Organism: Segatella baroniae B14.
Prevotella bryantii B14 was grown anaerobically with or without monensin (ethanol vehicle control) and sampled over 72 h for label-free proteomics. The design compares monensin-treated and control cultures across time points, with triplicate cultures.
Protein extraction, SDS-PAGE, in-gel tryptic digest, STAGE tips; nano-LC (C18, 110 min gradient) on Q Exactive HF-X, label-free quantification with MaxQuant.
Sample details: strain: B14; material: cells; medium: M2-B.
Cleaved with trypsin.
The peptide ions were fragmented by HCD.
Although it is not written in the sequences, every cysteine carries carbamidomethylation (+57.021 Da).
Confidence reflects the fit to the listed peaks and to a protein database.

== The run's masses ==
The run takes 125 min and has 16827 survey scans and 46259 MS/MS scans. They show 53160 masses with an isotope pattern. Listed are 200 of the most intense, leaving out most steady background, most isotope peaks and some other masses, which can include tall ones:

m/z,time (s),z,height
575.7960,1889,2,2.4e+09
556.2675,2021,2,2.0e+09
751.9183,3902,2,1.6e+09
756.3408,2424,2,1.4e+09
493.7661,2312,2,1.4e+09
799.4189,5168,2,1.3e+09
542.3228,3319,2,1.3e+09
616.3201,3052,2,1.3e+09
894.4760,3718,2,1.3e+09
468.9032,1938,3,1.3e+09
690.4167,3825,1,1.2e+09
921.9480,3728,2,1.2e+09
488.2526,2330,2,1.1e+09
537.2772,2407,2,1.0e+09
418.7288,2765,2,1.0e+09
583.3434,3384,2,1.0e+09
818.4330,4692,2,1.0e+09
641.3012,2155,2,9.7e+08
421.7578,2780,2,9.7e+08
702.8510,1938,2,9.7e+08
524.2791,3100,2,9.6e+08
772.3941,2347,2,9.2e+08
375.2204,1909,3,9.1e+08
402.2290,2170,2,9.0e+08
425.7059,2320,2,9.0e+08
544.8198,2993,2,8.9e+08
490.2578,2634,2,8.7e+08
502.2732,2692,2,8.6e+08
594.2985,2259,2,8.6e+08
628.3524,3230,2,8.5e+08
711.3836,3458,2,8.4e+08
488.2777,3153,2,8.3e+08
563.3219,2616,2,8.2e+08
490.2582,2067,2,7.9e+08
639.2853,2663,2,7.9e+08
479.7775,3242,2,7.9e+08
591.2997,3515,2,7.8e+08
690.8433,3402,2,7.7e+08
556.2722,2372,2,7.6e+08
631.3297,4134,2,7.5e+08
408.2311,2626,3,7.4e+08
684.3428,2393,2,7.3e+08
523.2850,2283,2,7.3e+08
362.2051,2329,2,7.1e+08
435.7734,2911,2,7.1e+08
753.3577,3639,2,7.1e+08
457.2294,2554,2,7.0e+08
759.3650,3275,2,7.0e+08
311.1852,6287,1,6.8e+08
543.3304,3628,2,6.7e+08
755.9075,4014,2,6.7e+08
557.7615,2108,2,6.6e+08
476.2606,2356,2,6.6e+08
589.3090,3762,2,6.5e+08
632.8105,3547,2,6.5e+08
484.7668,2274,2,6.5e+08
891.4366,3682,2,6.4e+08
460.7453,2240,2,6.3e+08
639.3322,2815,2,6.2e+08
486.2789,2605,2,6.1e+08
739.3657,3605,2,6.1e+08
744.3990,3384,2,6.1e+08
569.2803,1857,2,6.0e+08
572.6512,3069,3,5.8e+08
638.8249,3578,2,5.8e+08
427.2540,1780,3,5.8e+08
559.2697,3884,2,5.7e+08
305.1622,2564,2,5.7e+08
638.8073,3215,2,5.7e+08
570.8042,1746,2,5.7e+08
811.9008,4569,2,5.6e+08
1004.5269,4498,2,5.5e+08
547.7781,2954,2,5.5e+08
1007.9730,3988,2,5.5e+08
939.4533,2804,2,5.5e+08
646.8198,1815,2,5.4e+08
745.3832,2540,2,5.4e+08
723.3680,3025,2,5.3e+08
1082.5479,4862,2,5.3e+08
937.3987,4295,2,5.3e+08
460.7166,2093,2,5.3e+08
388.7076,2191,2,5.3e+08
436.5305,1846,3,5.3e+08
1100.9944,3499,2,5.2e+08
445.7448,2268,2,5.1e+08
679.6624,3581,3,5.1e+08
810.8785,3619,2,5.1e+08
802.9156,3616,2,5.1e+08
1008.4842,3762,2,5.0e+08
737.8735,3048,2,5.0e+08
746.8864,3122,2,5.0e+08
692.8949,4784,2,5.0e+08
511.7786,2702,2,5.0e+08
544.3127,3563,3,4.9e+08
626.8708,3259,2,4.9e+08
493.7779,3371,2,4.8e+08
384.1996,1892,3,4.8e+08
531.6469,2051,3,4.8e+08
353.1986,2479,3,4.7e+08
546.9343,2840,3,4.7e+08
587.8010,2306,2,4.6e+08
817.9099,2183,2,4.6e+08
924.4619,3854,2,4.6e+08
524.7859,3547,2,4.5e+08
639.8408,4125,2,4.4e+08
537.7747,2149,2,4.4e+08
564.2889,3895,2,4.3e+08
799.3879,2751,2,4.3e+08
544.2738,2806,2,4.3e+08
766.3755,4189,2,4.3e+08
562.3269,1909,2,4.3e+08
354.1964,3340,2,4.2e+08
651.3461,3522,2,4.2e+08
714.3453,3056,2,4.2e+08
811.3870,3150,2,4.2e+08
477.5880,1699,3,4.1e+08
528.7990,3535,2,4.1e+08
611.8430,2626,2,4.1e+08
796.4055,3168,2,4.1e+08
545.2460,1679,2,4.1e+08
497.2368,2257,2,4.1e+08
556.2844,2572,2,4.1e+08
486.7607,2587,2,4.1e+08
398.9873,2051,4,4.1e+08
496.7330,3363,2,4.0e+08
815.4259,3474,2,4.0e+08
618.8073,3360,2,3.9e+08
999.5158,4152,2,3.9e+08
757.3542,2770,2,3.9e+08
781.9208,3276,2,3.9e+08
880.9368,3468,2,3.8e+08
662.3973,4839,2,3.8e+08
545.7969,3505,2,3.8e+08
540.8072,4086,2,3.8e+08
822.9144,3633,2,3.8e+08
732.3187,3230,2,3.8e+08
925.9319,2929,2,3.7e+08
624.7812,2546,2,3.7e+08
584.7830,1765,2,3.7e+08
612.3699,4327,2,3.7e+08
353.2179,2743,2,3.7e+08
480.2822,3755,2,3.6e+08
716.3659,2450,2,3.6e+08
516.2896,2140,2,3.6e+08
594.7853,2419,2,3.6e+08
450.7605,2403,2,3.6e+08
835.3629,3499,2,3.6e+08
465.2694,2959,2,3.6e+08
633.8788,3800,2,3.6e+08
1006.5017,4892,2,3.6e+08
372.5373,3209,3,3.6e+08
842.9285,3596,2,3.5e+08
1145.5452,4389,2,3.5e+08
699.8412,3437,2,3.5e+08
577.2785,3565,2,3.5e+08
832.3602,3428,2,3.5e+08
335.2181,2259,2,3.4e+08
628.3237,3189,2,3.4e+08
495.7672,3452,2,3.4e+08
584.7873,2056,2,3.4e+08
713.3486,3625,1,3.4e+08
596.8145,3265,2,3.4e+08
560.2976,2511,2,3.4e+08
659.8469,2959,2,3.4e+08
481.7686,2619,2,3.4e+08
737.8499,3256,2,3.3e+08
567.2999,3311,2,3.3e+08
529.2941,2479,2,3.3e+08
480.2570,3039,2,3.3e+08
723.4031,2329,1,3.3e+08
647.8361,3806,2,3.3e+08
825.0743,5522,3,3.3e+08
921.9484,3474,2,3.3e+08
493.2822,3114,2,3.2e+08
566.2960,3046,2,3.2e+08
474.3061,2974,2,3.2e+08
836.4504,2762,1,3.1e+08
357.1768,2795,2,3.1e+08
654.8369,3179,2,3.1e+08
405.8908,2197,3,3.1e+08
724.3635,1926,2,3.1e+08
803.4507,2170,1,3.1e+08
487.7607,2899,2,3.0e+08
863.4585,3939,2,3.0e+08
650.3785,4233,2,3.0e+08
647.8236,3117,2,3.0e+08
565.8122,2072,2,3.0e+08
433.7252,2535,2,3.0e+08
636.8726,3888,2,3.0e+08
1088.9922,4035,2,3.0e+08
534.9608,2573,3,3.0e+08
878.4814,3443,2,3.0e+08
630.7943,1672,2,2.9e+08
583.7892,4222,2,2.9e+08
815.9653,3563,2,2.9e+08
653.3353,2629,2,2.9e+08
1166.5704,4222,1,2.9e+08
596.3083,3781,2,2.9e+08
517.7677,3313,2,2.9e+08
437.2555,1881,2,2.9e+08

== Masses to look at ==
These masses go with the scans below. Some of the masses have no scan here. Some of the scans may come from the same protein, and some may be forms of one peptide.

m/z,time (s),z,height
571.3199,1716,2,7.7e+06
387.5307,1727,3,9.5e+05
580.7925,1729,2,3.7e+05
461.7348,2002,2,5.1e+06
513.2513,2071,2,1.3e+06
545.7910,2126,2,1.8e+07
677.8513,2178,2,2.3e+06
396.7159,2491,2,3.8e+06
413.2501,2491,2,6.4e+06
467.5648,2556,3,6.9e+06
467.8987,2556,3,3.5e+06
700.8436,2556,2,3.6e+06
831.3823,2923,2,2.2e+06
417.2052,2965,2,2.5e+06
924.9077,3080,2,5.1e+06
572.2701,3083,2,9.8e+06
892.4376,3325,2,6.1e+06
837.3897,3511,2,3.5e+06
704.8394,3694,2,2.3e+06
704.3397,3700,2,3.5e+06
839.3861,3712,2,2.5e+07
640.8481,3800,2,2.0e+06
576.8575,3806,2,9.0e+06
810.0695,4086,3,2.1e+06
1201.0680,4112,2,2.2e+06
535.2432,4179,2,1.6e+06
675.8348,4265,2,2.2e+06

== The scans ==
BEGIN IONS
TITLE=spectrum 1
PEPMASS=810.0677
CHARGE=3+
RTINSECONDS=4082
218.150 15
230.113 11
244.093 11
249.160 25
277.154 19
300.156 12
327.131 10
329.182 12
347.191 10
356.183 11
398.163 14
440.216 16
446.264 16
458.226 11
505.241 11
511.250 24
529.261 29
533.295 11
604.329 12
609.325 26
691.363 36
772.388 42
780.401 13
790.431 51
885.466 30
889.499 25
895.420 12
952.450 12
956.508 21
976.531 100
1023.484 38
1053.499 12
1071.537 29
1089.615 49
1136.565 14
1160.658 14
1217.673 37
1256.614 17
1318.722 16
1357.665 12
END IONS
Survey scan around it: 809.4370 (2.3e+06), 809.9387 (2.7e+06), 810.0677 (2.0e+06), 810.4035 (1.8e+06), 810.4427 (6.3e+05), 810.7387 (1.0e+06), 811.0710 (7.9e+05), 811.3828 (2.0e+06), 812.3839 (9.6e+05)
Marked peaks:
y8	895.420
y10	1053.499
b14-H2O	1357.665
y9	952.450
y4	505.241
Plausible peptides:
#1 IVTTN(deam)GTLVTEGTSTGGSFVWDGK: 0.55

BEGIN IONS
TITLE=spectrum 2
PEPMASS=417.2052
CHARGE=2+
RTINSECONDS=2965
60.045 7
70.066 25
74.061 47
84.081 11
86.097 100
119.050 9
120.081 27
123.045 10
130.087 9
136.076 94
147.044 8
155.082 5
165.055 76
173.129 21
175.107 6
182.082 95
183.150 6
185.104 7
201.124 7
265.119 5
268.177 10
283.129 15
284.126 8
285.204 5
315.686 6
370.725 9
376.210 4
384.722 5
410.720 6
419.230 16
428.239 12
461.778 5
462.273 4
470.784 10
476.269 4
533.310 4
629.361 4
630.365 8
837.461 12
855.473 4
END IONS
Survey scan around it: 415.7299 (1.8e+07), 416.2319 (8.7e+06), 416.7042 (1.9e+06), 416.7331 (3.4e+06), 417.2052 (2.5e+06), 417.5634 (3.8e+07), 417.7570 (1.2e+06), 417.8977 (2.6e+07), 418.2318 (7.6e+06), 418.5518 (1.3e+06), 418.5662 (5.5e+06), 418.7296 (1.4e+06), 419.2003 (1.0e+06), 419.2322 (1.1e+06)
Marked peaks:
immonium Y	136.076
immonium F	120.081
immonium K-NH3	84.081
y1-NH3	130.087
Plausible peptides:
#1 FGYFNGK selected as M+1: 0.35

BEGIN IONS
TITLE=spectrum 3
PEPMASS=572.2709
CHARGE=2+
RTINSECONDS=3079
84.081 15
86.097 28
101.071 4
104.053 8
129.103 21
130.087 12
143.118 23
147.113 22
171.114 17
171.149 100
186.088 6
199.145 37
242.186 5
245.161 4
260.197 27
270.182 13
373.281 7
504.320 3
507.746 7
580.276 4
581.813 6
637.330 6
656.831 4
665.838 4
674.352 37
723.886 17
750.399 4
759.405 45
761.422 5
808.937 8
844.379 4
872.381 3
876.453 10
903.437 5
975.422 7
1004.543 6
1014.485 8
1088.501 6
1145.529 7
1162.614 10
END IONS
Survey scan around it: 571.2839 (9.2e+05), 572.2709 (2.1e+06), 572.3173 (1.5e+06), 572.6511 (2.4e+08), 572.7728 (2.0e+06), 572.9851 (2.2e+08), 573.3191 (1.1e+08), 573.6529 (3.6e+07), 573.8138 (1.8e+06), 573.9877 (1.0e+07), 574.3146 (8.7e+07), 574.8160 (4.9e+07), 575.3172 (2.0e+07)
Marked peaks:
immonium L/I	86.097
y1	147.113
y1-H2O	129.103
immonium K-NH3	84.081
y1-NH3	130.087
y5	580.276
y7	872.381
Plausible peptides:
#1 TGLYEFDNGK: 0.90
Looks chimeric with: VVAVGQGTKDEQMILK, 3+, precursor 572.65. Ions: b2 199.145, y2 260.197, b3 270.182, y3 373.281, y4 504.320, y6 761.422, y7 876.453, y8 1004.543, y10 1162.614

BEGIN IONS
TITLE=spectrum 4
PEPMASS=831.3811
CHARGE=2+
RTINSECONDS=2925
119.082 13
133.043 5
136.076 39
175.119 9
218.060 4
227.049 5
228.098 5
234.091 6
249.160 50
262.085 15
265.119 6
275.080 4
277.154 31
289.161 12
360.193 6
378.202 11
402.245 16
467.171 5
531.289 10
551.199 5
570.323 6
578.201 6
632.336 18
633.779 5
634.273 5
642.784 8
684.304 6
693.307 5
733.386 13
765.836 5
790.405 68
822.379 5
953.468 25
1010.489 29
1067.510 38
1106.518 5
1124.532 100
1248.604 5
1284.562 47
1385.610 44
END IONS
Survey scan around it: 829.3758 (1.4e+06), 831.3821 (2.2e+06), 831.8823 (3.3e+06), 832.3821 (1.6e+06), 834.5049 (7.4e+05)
Marked peaks:
y11	1124.532
y7	790.405
a2	249.160
y12	1284.562
y13	1385.610
immonium Y	136.076
y10	1067.510
b2	277.154
y9	1010.489
y8	953.468
y5	632.336
y3	402.245
internal TC	262.085
y6	733.386
y2	289.161
b3	378.202
y4	531.289
y1	175.119
y12++	642.784
internal TC-CO	234.091
b3-H2O	360.193
internal YT	265.119
y13-H2O++	684.304
y11-H2O	1106.518
y14-H2O++	765.836
y13++	693.307
immonium C(cam)	133.043
y12-H2O++	633.779
precursor-H2O++	822.379
internal CGG	275.080
internal CG	218.060
Plausible peptides:
#1 LYTCGGGYGTTELNR: 0.99

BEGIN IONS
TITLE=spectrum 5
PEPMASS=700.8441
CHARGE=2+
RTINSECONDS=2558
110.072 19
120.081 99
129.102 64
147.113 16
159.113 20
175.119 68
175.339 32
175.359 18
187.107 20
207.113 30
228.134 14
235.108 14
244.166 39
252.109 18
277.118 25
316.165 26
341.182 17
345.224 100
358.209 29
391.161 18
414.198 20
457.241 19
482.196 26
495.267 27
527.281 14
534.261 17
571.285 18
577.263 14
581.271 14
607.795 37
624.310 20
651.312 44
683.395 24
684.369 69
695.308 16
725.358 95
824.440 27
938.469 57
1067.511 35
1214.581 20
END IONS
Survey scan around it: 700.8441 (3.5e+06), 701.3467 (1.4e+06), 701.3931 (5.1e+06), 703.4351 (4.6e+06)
Marked peaks:
immonium F	120.081
y6	725.358
y1-H2O	129.102
y8	938.469
y11++	651.312
y2	244.166
y10++	607.795
y9	1067.511
internal SF-CO	207.113
y3	358.209
y4	495.267
b3-H2O	316.165
internal TEHN	482.196
internal FE	277.118
a2	159.113
b2	187.107
y10	1214.581
y5	624.310
immonium H	110.072
internal HN	252.109
internal FEN	391.161
y3-NH3	341.182
y9++	534.261
y1	147.113
b5	577.263
internal SF	235.108
Plausible peptides:
#1 VSFENVTEHNPK: 0.99

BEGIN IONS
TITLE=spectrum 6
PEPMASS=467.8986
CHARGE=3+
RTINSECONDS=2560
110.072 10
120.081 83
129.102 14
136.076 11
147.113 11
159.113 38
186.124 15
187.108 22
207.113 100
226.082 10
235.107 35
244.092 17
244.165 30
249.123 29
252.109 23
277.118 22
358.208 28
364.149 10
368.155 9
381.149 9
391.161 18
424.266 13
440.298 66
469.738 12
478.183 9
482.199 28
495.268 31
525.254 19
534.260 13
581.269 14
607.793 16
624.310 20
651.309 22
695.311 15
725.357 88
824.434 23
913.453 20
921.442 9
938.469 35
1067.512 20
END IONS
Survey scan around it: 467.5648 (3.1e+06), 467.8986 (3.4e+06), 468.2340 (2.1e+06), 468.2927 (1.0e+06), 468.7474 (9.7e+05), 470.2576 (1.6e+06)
Marked peaks:
internal SF-CO	207.113
y6	725.357
immonium F	120.081
a2	159.113
y8	938.469
internal SF	235.107
y4	495.268
y2	244.165
internal FE-CO	249.123
internal TEHN	482.199
y3	358.208
internal HN	252.109
b2	187.108
internal FE	277.118
y11++	651.309
y5	624.310
y9	1067.512
y9-H2O++	525.254
internal FEN	391.161
internal EN	244.092
y10++	607.793
y1-H2O	129.102
y9++	534.260
y8++	469.738
y1	147.113
internal SFE	364.149
internal EN-H2O	226.082
immonium H	110.072
y8-NH3	921.442
internal TEH	368.155
internal EHN	381.149
Plausible peptides:
#1 VSFENVTEHNPK selected as M+1: 0.99

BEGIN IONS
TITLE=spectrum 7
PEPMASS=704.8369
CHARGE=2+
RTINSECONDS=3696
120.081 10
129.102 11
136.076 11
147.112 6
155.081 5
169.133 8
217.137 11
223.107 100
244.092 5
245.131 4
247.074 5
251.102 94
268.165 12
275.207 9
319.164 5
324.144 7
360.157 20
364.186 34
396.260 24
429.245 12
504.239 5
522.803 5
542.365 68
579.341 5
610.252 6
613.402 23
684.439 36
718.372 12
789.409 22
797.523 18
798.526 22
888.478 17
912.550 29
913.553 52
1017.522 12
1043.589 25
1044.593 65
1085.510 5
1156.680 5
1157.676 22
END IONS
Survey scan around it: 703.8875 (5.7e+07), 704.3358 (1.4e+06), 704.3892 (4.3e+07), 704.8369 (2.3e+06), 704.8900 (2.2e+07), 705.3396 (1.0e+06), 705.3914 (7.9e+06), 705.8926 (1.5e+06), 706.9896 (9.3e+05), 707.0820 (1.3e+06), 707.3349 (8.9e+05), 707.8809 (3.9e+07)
Marked peaks:
y7	789.409
y8	888.478
y9	1017.522
y6	718.372
immonium F	120.081
b3	244.092
y4	504.239
Plausible peptides:
#1 GDAFEVATLEAER selected as M+1: 0.90

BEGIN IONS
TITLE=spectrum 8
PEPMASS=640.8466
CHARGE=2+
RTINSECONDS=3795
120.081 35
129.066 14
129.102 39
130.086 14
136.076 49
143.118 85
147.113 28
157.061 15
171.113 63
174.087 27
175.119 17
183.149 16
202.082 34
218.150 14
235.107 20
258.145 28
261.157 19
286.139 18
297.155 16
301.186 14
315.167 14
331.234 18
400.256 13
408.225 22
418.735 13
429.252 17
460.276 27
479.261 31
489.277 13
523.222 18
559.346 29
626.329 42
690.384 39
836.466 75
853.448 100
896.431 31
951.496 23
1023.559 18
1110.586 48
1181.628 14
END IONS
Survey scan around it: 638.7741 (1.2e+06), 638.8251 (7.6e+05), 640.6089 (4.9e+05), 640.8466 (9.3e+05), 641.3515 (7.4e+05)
Marked peaks:
y7	853.448
a2	143.118
b2	171.113
immonium Y	136.076
y10	1110.586
y1-H2O	129.102
y6	690.384
y5	559.346
b3	258.145
y1	147.113
y4	460.276
internal YMVE	523.222
y3	331.234
y9	1023.559
b4-H2O	297.155
y1-NH3	130.086
y2	218.150
b4	315.167
y11	1181.628
Plausible peptides:
#1 VASGIYMVEIAK: 0.99
Looks chimeric with: NSEDPIFAFNK, 2+, precursor 641.31. Ions: b2 202.082, y2 261.157, y3 408.225, y4 479.261, y5 626.329, y7 836.466, y8 951.496

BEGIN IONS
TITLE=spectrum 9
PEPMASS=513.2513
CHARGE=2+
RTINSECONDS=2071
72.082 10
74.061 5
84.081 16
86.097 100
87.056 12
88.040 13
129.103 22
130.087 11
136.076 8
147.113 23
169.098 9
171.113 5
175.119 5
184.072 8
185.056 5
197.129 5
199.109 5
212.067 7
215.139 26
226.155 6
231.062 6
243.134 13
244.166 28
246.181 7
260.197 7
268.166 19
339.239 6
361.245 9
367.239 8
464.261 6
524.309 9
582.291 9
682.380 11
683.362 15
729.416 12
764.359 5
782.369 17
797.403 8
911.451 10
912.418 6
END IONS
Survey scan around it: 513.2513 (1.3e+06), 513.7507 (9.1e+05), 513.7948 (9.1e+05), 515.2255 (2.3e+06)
Marked peaks:
immonium L/I	86.097
internal TL	215.139
y1	147.113
y1-H2O	129.103
immonium K-NH3	84.081
immonium D	88.040
a1	87.056
y6	682.380
y1-NH3	130.087
y8	911.451
y3	361.245
y4	524.309
y7	797.403
immonium Y	136.076
y2	260.197
b2-NH3	212.067
immonium T	74.061
internal TL-H2O	197.129
Plausible peptides:
#1 NNDGTYTLK: 0.90

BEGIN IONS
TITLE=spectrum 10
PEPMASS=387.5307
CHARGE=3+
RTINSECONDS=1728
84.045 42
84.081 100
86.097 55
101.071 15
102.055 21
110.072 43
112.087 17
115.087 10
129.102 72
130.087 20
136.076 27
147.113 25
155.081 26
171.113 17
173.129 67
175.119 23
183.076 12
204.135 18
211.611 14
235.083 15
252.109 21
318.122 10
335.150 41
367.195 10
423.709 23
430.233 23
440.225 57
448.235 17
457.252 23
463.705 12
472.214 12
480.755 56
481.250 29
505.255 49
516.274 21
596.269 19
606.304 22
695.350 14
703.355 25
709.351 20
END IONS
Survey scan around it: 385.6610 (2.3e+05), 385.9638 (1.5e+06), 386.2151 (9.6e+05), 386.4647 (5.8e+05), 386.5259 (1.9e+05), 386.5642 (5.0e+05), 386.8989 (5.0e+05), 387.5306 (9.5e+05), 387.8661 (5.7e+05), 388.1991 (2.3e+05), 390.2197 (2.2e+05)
Marked peaks:
immonium K-NH3	84.081
y1-H2O	129.102
a2	173.129
immonium L/I	86.097
immonium H	110.072
immonium Y	136.076
y1	147.113
y7++	423.709
y6	709.351
y1-NH3	130.087
y5	596.269
y2	204.135
y8-NH3++	472.214
y3	367.195
Plausible peptides:
#1 TVNHIDNYGK: 0.90

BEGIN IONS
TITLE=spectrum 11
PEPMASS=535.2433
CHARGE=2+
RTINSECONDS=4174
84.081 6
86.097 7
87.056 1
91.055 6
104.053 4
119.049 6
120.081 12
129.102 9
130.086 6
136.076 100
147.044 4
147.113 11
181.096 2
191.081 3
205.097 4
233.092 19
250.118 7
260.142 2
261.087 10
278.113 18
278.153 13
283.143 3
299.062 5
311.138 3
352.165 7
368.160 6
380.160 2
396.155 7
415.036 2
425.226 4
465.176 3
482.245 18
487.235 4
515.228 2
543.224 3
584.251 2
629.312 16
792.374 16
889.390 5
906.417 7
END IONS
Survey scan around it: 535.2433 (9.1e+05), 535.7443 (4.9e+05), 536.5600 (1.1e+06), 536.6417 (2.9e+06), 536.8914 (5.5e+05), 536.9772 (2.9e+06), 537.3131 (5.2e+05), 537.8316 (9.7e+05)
Marked peaks:
immonium Y	136.076
y4	482.245
b2	278.113
y6	792.374
y5	629.312
y2	278.153
immonium F	120.081
y1	147.113
b2-NH3	261.087
y1-H2O	129.102
y7	906.417
a2	250.118
internal FGF	352.165
internal YFG	368.160
y1-NH3	130.086
immonium K-NH3	84.081
y7-NH3	889.390
y3	425.226
immonium M	104.053
internal FG	205.097
internal YF-CO	283.143
internal YF	311.138
internal YFGF	515.228
y2-H2O	260.142
immonium N	87.056
Plausible peptides:
#1 YNYFGFMK: 0.99

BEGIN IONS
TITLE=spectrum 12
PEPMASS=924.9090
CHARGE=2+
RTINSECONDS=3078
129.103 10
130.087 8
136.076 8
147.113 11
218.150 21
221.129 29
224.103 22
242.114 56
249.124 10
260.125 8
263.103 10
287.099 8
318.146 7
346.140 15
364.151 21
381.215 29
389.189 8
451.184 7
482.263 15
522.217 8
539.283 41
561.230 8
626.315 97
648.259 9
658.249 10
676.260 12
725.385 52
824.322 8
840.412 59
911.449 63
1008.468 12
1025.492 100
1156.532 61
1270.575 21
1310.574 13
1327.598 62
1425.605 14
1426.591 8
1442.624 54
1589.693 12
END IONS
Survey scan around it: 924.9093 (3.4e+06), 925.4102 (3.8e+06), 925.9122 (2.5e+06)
Marked peaks: nothing assigned
Plausible peptides: unknown

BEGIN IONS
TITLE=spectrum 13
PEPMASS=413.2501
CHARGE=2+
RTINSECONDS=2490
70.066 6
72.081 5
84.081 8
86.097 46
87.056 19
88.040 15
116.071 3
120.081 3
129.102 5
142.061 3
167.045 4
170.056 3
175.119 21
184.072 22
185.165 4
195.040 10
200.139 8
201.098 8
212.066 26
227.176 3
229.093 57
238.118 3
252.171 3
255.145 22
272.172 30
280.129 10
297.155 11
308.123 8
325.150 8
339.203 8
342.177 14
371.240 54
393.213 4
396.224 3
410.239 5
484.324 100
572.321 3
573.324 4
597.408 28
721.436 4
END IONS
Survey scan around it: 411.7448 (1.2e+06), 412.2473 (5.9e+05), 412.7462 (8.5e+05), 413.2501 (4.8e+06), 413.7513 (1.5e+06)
Marked peaks:
y4	484.324
b2	229.093
y3	371.240
immonium L/I	86.097
y2	272.172
y5	597.408
b2-NH3	212.066
y2-NH3	255.145
y1	175.119
a1	87.056
b3	342.177
b3-NH3	325.150
a2	201.098
immonium P	70.066
immonium V	72.081
internal II	227.176
Plausible peptides:
#1 NNIIVPR: 0.99

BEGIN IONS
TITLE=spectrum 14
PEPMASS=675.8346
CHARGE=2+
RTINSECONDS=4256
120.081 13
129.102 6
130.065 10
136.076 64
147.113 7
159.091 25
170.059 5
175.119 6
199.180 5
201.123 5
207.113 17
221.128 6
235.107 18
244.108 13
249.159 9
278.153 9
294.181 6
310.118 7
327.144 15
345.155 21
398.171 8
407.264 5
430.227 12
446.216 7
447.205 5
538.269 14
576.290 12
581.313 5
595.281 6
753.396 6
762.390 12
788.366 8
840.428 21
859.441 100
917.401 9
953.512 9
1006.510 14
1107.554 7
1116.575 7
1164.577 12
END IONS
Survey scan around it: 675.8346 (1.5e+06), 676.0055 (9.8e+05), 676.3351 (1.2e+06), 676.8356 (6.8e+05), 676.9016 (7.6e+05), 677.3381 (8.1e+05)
Marked peaks:
y8	859.441
immonium W	159.091
b3	345.155
b3-H2O	327.144
y9	1006.510
immonium F	120.081
b2	244.108
y5	576.290
y8++	430.227
y7	762.390
y11	1164.577
y10	1107.554
y1	175.119
Plausible peptides:
#1 WGTFPSVSAGWR: 0.90

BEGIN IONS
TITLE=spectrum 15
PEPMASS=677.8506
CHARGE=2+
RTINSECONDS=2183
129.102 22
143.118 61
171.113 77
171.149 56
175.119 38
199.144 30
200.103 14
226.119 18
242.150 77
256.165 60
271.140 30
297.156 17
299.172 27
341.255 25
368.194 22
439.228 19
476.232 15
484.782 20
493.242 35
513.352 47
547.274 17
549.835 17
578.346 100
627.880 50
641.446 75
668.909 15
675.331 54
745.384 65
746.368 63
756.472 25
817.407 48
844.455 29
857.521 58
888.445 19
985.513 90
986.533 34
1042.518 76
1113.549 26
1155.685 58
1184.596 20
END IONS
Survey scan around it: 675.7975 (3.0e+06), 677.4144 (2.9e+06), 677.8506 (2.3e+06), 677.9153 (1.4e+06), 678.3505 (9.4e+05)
Marked peaks: nothing assigned
Plausible peptides: not identified
Part of the spectrum fits: VVGLQTDKPLKR, 2+, precursor 677.41. Ions: y1 175.119, b2 199.144, b3 256.165, y4 513.352, y5 641.446, y6 756.472, y7 857.521, y10 1155.685

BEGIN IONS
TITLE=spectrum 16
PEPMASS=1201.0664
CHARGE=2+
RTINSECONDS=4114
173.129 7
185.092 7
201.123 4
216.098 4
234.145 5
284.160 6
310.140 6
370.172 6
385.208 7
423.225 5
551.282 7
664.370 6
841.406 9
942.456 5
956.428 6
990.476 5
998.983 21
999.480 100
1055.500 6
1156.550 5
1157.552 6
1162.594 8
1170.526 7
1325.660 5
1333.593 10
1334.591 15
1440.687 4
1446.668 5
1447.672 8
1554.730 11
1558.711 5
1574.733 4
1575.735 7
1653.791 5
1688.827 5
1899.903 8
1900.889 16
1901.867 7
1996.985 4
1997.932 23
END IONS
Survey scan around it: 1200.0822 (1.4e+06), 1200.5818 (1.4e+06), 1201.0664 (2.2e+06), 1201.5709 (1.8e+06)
Marked peaks:
y14	1554.730
y11	1162.594
b4-H2O	370.172
y12	1325.660
y15	1653.791
b2	216.098
y13	1440.687
Plausible peptides:
#1 NTATIDMVNDYGSEDLQATLTK selected as M+1: 0.90

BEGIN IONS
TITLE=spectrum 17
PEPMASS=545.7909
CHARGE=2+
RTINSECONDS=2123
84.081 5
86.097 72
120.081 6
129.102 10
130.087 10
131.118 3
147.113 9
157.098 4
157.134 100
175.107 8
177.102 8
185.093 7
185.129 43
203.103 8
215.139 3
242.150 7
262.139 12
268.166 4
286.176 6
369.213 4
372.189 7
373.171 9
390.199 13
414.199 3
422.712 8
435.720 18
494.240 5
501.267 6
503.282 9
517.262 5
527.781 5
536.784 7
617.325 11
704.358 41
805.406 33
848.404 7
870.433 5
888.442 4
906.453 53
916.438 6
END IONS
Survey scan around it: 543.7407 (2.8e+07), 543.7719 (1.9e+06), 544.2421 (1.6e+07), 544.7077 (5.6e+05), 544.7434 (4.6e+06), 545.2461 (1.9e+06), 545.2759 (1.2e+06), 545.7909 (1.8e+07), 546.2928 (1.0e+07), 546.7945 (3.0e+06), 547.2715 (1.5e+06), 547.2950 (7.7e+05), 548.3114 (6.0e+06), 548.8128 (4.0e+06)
Marked peaks:
a2	157.134
immonium L/I	86.097
y8	906.453
b2	185.129
y6	704.358
y7	805.406
y3	390.199
y2	262.139
y5	617.325
y1-NH3	130.087
y1-H2O	129.102
y4	503.282
y1	147.113
y3-NH3	373.171
internal TT-CO	175.107
internal TT	203.103
precursor-H2O++	536.784
internal LQ	242.150
y3-H2O	372.189
internal TT-H2O	185.093
b3	286.176
y9-H2O++	501.267
immonium K-NH3	84.081
b4-H2O	369.213
y8-H2O	888.442
b3-H2O	268.166
internal LT	215.139
Plausible peptides:
#1 ALTTSNLQDK: 0.99

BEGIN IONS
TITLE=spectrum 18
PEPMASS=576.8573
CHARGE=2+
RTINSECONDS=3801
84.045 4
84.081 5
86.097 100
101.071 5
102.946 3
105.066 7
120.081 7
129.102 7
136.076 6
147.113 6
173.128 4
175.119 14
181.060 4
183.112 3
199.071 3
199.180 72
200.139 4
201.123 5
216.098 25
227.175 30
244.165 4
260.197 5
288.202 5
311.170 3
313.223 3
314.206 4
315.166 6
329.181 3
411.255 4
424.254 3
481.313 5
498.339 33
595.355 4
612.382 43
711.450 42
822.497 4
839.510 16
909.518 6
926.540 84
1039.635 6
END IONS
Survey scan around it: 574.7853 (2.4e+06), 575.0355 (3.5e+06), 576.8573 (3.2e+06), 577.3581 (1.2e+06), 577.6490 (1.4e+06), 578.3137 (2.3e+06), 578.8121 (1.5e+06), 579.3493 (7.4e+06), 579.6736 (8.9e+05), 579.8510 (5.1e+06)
Marked peaks:
immonium L/I	86.097
y8	926.540
a2	199.180
y5	612.382
y6	711.450
y4	498.339
b2	227.175
internal SQ	216.098
y7	839.510
y1	175.119
internal SQV	315.166
y8-NH3	909.518
immonium Q	101.071
internal LS	201.123
y4-NH3	481.313
y2	288.202
internal LS-CO	173.128
immonium Q-NH3	84.045
b3	314.206
y5-NH3	595.355
internal VNP	311.170
b4-H2O	424.254
internal LSQ	329.181
internal LS-H2O	183.112
Plausible peptides:
#1 LLSQVNPLLR: 0.99

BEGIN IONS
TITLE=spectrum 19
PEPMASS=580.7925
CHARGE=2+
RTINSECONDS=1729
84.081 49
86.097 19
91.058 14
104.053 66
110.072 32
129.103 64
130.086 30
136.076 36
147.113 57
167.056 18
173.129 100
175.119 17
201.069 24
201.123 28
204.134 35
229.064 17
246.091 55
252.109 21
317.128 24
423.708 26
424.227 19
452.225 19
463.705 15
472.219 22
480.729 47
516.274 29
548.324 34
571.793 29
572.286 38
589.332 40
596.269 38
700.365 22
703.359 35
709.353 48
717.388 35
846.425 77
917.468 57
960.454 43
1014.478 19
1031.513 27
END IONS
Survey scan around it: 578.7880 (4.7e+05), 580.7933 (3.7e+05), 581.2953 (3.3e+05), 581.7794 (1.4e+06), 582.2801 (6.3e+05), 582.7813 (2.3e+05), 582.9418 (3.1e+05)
Same neutral mass as scan 10, at another charge and at about the same time. The peaks in common include that scan's y1, y2, y5, y6 and y7++.
Marked peaks:
a2	173.129
y1-H2O	129.103
y1	147.113
immonium K-NH3	84.081
y6	709.353
y8++	480.729
y8	960.454
y5	596.269
immonium Y	136.076
y2	204.134
immonium H	110.072
y1-NH3	130.086
b2	201.123
y7++	423.708
y8-NH3++	472.219
internal NH	252.109
b4	452.225
immonium L/I	86.097
Plausible peptides:
#1 TVNHIDNYGK: 0.90
Looks chimeric with: MNAEQTNNIK, 2+, precursor 581.78. Ions: b2 246.091, b3 317.128, y5 589.332, y6 717.388, y8 917.468, y9 1031.513

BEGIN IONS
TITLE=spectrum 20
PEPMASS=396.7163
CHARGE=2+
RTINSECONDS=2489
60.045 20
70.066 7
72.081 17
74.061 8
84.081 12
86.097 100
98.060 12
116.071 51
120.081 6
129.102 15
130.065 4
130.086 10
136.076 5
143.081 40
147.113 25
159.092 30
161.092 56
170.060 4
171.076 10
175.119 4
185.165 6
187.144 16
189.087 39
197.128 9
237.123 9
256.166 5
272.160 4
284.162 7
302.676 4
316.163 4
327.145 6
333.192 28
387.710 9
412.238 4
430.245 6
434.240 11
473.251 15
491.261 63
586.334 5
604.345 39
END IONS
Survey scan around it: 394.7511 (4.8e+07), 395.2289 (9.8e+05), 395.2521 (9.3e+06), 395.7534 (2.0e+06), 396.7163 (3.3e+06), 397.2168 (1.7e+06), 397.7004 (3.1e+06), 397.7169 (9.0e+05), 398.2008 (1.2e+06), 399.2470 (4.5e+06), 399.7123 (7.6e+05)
Marked peaks:
immonium L/I	86.097
y4	491.261
a2	161.092
b2	189.087
y5	604.345
immonium W	159.092
y2	333.192
y1	147.113
a1	60.045
y4-H2O	473.251
y1-H2O	129.102
immonium K-NH3	84.081
y3	434.240
y1-NH3	130.086
b2-H2O	171.076
precursor-H2O++	387.710
immonium T	74.061
b3-H2O	284.162
y5-H2O	586.334
internal TIG	272.160
y5++	302.676
y2-NH3	316.163
Plausible peptides:
#1 STIGTWK: 0.99

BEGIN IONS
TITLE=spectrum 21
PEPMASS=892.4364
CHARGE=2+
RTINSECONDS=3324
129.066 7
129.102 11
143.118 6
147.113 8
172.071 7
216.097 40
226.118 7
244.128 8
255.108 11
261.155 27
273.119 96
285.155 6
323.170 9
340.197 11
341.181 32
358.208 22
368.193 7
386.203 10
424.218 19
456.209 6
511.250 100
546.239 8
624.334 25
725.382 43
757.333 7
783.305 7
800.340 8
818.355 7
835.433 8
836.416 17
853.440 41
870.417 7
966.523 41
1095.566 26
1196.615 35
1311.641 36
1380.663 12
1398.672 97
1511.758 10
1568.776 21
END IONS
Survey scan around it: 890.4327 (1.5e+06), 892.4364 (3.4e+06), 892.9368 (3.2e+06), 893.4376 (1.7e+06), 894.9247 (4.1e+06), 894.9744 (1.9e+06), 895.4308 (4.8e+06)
Marked peaks:
y4	511.250
y12	1398.672
b3	273.119
y6	725.382
y8	966.523
y7	853.440
b2	216.097
y11	1311.641
y10	1196.615
y2	261.155
y9	1095.566
y5	624.334
a4	358.208
y14	1568.776
y3	424.218
y7-NH3	836.416
y12-H2O	1380.663
b3-H2O	255.108
y1-H2O	129.102
y13	1511.758
b4	386.203
b8-H2O	800.340
y2-NH3	244.128
y1	147.113
y7-H2O	835.433
b4-H2O	368.193
internal NG	172.071
b8	818.355
internal NGL	285.155
b5-NH3	456.209
Plausible peptides:
#1 TNGLSDTEIQTISYNK: 0.99

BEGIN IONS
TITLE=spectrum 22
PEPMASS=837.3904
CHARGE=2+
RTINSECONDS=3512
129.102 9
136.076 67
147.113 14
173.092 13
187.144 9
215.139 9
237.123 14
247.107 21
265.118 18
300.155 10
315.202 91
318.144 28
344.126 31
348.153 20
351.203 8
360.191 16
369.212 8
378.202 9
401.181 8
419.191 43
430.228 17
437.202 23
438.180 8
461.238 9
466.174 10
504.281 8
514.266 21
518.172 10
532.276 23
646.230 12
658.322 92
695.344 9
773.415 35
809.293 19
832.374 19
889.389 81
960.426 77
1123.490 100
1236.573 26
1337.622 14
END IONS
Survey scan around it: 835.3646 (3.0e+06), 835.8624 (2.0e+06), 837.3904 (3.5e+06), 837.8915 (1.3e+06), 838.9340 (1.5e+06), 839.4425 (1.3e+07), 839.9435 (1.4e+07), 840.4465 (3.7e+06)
Marked peaks: nothing assigned
Plausible peptides: not identified

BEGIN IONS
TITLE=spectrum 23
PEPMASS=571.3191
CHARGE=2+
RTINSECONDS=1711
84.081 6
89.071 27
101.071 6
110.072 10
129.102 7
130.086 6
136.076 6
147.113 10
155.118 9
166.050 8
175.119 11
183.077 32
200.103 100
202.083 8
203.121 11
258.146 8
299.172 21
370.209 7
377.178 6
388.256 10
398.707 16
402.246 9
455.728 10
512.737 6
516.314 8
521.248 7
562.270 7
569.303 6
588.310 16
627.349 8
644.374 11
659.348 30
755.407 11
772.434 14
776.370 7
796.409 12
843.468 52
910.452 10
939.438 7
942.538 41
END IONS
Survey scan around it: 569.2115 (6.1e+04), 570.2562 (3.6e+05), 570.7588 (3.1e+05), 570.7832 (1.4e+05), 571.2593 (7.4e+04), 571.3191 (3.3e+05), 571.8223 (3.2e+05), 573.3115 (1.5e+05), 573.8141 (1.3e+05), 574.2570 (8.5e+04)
Marked peaks:
b2	200.103
y7	843.468
y8	942.538
b2-NH3	183.077
b3	299.172
y6	772.434
y6-NH3	755.407
y5	644.374
y1	147.113
y3	388.256
y4	516.314
y2-NH3	258.146
y5-NH3	627.349
y1-H2O	129.102
b4	370.209
y1-NH3	130.086
immonium Q	101.071
immonium K-NH3	84.081
Plausible peptides:
#1 AQVAQQQLQK: 0.99

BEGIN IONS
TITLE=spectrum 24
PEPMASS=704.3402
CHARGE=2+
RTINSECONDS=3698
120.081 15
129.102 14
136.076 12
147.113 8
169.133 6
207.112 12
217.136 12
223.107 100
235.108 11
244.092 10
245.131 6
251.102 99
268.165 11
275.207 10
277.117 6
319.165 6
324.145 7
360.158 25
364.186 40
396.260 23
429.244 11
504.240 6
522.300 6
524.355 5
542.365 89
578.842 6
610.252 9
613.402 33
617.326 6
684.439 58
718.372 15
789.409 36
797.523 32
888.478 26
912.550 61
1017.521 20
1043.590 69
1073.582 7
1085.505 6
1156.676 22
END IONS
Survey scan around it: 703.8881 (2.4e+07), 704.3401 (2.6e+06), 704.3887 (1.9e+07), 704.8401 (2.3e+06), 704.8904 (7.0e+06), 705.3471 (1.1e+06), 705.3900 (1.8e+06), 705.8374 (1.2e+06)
Marked peaks:
y7	789.409
y8	888.478
y9	1017.521
y6	718.372
immonium F	120.081
b3	244.092
y4	504.240
y5	617.326
Plausible peptides:
#1 GDAFEVATLEAER: 0.90
Looks chimeric with: SYIMDIAAPGLKK, 2+, precursor 703.89. Ions: y1 147.113, b2 251.102, y2 275.207, b3 364.186, y5 542.365, b5 610.252, y6 613.402, y7 684.439, y8 797.523, y9 912.550, y10 1043.590, y11 1156.676

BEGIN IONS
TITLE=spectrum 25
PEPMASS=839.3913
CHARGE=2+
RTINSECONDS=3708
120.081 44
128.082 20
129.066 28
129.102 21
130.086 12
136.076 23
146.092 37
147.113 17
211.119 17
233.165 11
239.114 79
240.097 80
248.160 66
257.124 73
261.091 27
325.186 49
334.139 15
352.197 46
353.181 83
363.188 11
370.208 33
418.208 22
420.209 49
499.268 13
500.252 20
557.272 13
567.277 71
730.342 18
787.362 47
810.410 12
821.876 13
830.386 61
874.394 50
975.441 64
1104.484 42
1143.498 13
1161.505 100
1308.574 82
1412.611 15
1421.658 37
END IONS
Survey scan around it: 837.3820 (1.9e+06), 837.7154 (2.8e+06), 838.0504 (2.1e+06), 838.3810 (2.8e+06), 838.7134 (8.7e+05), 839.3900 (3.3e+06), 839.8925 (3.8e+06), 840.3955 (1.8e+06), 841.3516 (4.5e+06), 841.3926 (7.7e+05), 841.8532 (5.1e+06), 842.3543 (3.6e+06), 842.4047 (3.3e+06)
Marked peaks:
y11	1161.505
b3-NH3	353.181
y12	1308.574
b2-NH3	240.097
b2-H2O	239.114
b2	257.124
y5	567.277
y2	248.160
y9	975.441
precursor-H2O++	830.386
y8	874.394
y4	420.209
y7	787.362
b3-H2O	352.197
immonium F	120.081
y10	1104.484
y13	1421.658
b3	370.208
immonium Y	136.076
y1-H2O	129.102
b4-NH3	500.252
y6	730.342
y1	147.113
b13-H2O	1412.611
internal FGE	334.139
y11-H2O	1143.498
b4-H2O	499.268
b5-NH3	557.272
y1-NH3	130.086
y3	363.188
Plausible peptides:
#1 QQIFGETSGYFGDTK: 0.99

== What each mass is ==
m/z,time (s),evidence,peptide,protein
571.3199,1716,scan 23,AQVAQQQLQK,"Putative outer membrane protein, OMP85 family (D8DT81)"
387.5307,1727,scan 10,TVNHIDNYGK,Putative immunoreactive 84kD antigen PG93 (D8DXP4)
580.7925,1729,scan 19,TVNHIDNYGK,Putative immunoreactive 84kD antigen PG93 (D8DXP4)
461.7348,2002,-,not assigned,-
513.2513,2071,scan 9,NNDGTYTLK,Uncharacterized protein (D8DWT5)
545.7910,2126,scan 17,ALTTSNLQDK,Putative immunoreactive 84kD antigen PG93 (D8DXP4)
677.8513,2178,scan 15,not assigned,-
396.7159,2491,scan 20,STIGTWK,Putative immunoreactive 84kD antigen PG93 (D8DXP4)
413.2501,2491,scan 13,NNIIVPR,Uncharacterized protein (D8DWT5)
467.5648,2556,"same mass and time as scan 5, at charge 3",VSFENVTEHNPK,"Putative outer membrane protein, OMP85 family (D8DT81)"
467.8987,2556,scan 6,VSFENVTEHNPK selected as M+1,"Putative outer membrane protein, OMP85 family (D8DT81)"
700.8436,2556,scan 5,VSFENVTEHNPK,"Putative outer membrane protein, OMP85 family (D8DT81)"
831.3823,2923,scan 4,LYTCGGGYGTTELNR,Putative immunoreactive 84kD antigen PG93 (D8DXP4)
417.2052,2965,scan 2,FGYFNGK selected as M+1 (only a guess),"Putative outer membrane protein, OMP85 family (D8DT81), if the peptide is right"
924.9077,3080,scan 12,not assigned,-
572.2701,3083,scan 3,TGLYEFDNGK,Putative immunoreactive 84kD antigen PG93 (D8DXP4)
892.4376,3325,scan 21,TNGLSDTEIQTISYNK,Putative immunoreactive 84kD antigen PG93 (D8DXP4)
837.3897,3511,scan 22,not assigned,-
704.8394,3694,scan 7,GDAFEVATLEAER selected as M+1,"Putative outer membrane protein, OMP85 family (D8DT81)"
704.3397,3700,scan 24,GDAFEVATLEAER,"Putative outer membrane protein, OMP85 family (D8DT81)"
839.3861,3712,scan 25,QQIFGETSGYFGDTK,Uncharacterized protein (D8DWT5)
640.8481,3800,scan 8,VASGIYMVEIAK,Putative immunoreactive 84kD antigen PG93 (D8DXP4)
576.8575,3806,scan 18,LLSQVNPLLR,"Putative outer membrane protein, OMP85 family (D8DT81)"
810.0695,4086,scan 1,IVTTN(deam)GTLVTEGTSTGGSFVWDGK (uncertain),"Putative immunoreactive 84kD antigen PG93 (D8DXP4), if the peptide is right"
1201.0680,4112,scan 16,NTATIDMVNDYGSEDLQATLTK selected as M+1,Uncharacterized protein (D8DWT5)
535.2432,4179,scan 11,YNYFGFMK,Putative immunoreactive 84kD antigen PG93 (D8DXP4)
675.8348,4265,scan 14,WGTFPSVSAGWR,-

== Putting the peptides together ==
- Scans 3, 4, 8, 10, 11, 17, 19, 20 and 21: 8 peptides of Putative immunoreactive 84kD antigen PG93 (PBR_0077, D8DXP4, Segatella baroniae). These scans cover residues 22-28, 70-85, 124-133, 185-194, 228-235, 241-255, 304-313 and 646-657 of its 672 residues. Scan 1 may belong here too.
- Scans 5, 6, 7, 18, 23 and 24: 4 peptides of Putative outer membrane protein, OMP85 family (PBR_2834, D8DT81, Segatella baroniae). These scans cover residues 103-122, 130-141 and 185-197 of its 291 residues. Scan 2 may belong here too.
- Scans 9, 13, 16 and 25: 4 peptides of Uncharacterized protein (PBR_2157, D8DWT5, Segatella baroniae). These scans cover residues 6-27 and 42-72 of its 99 residues.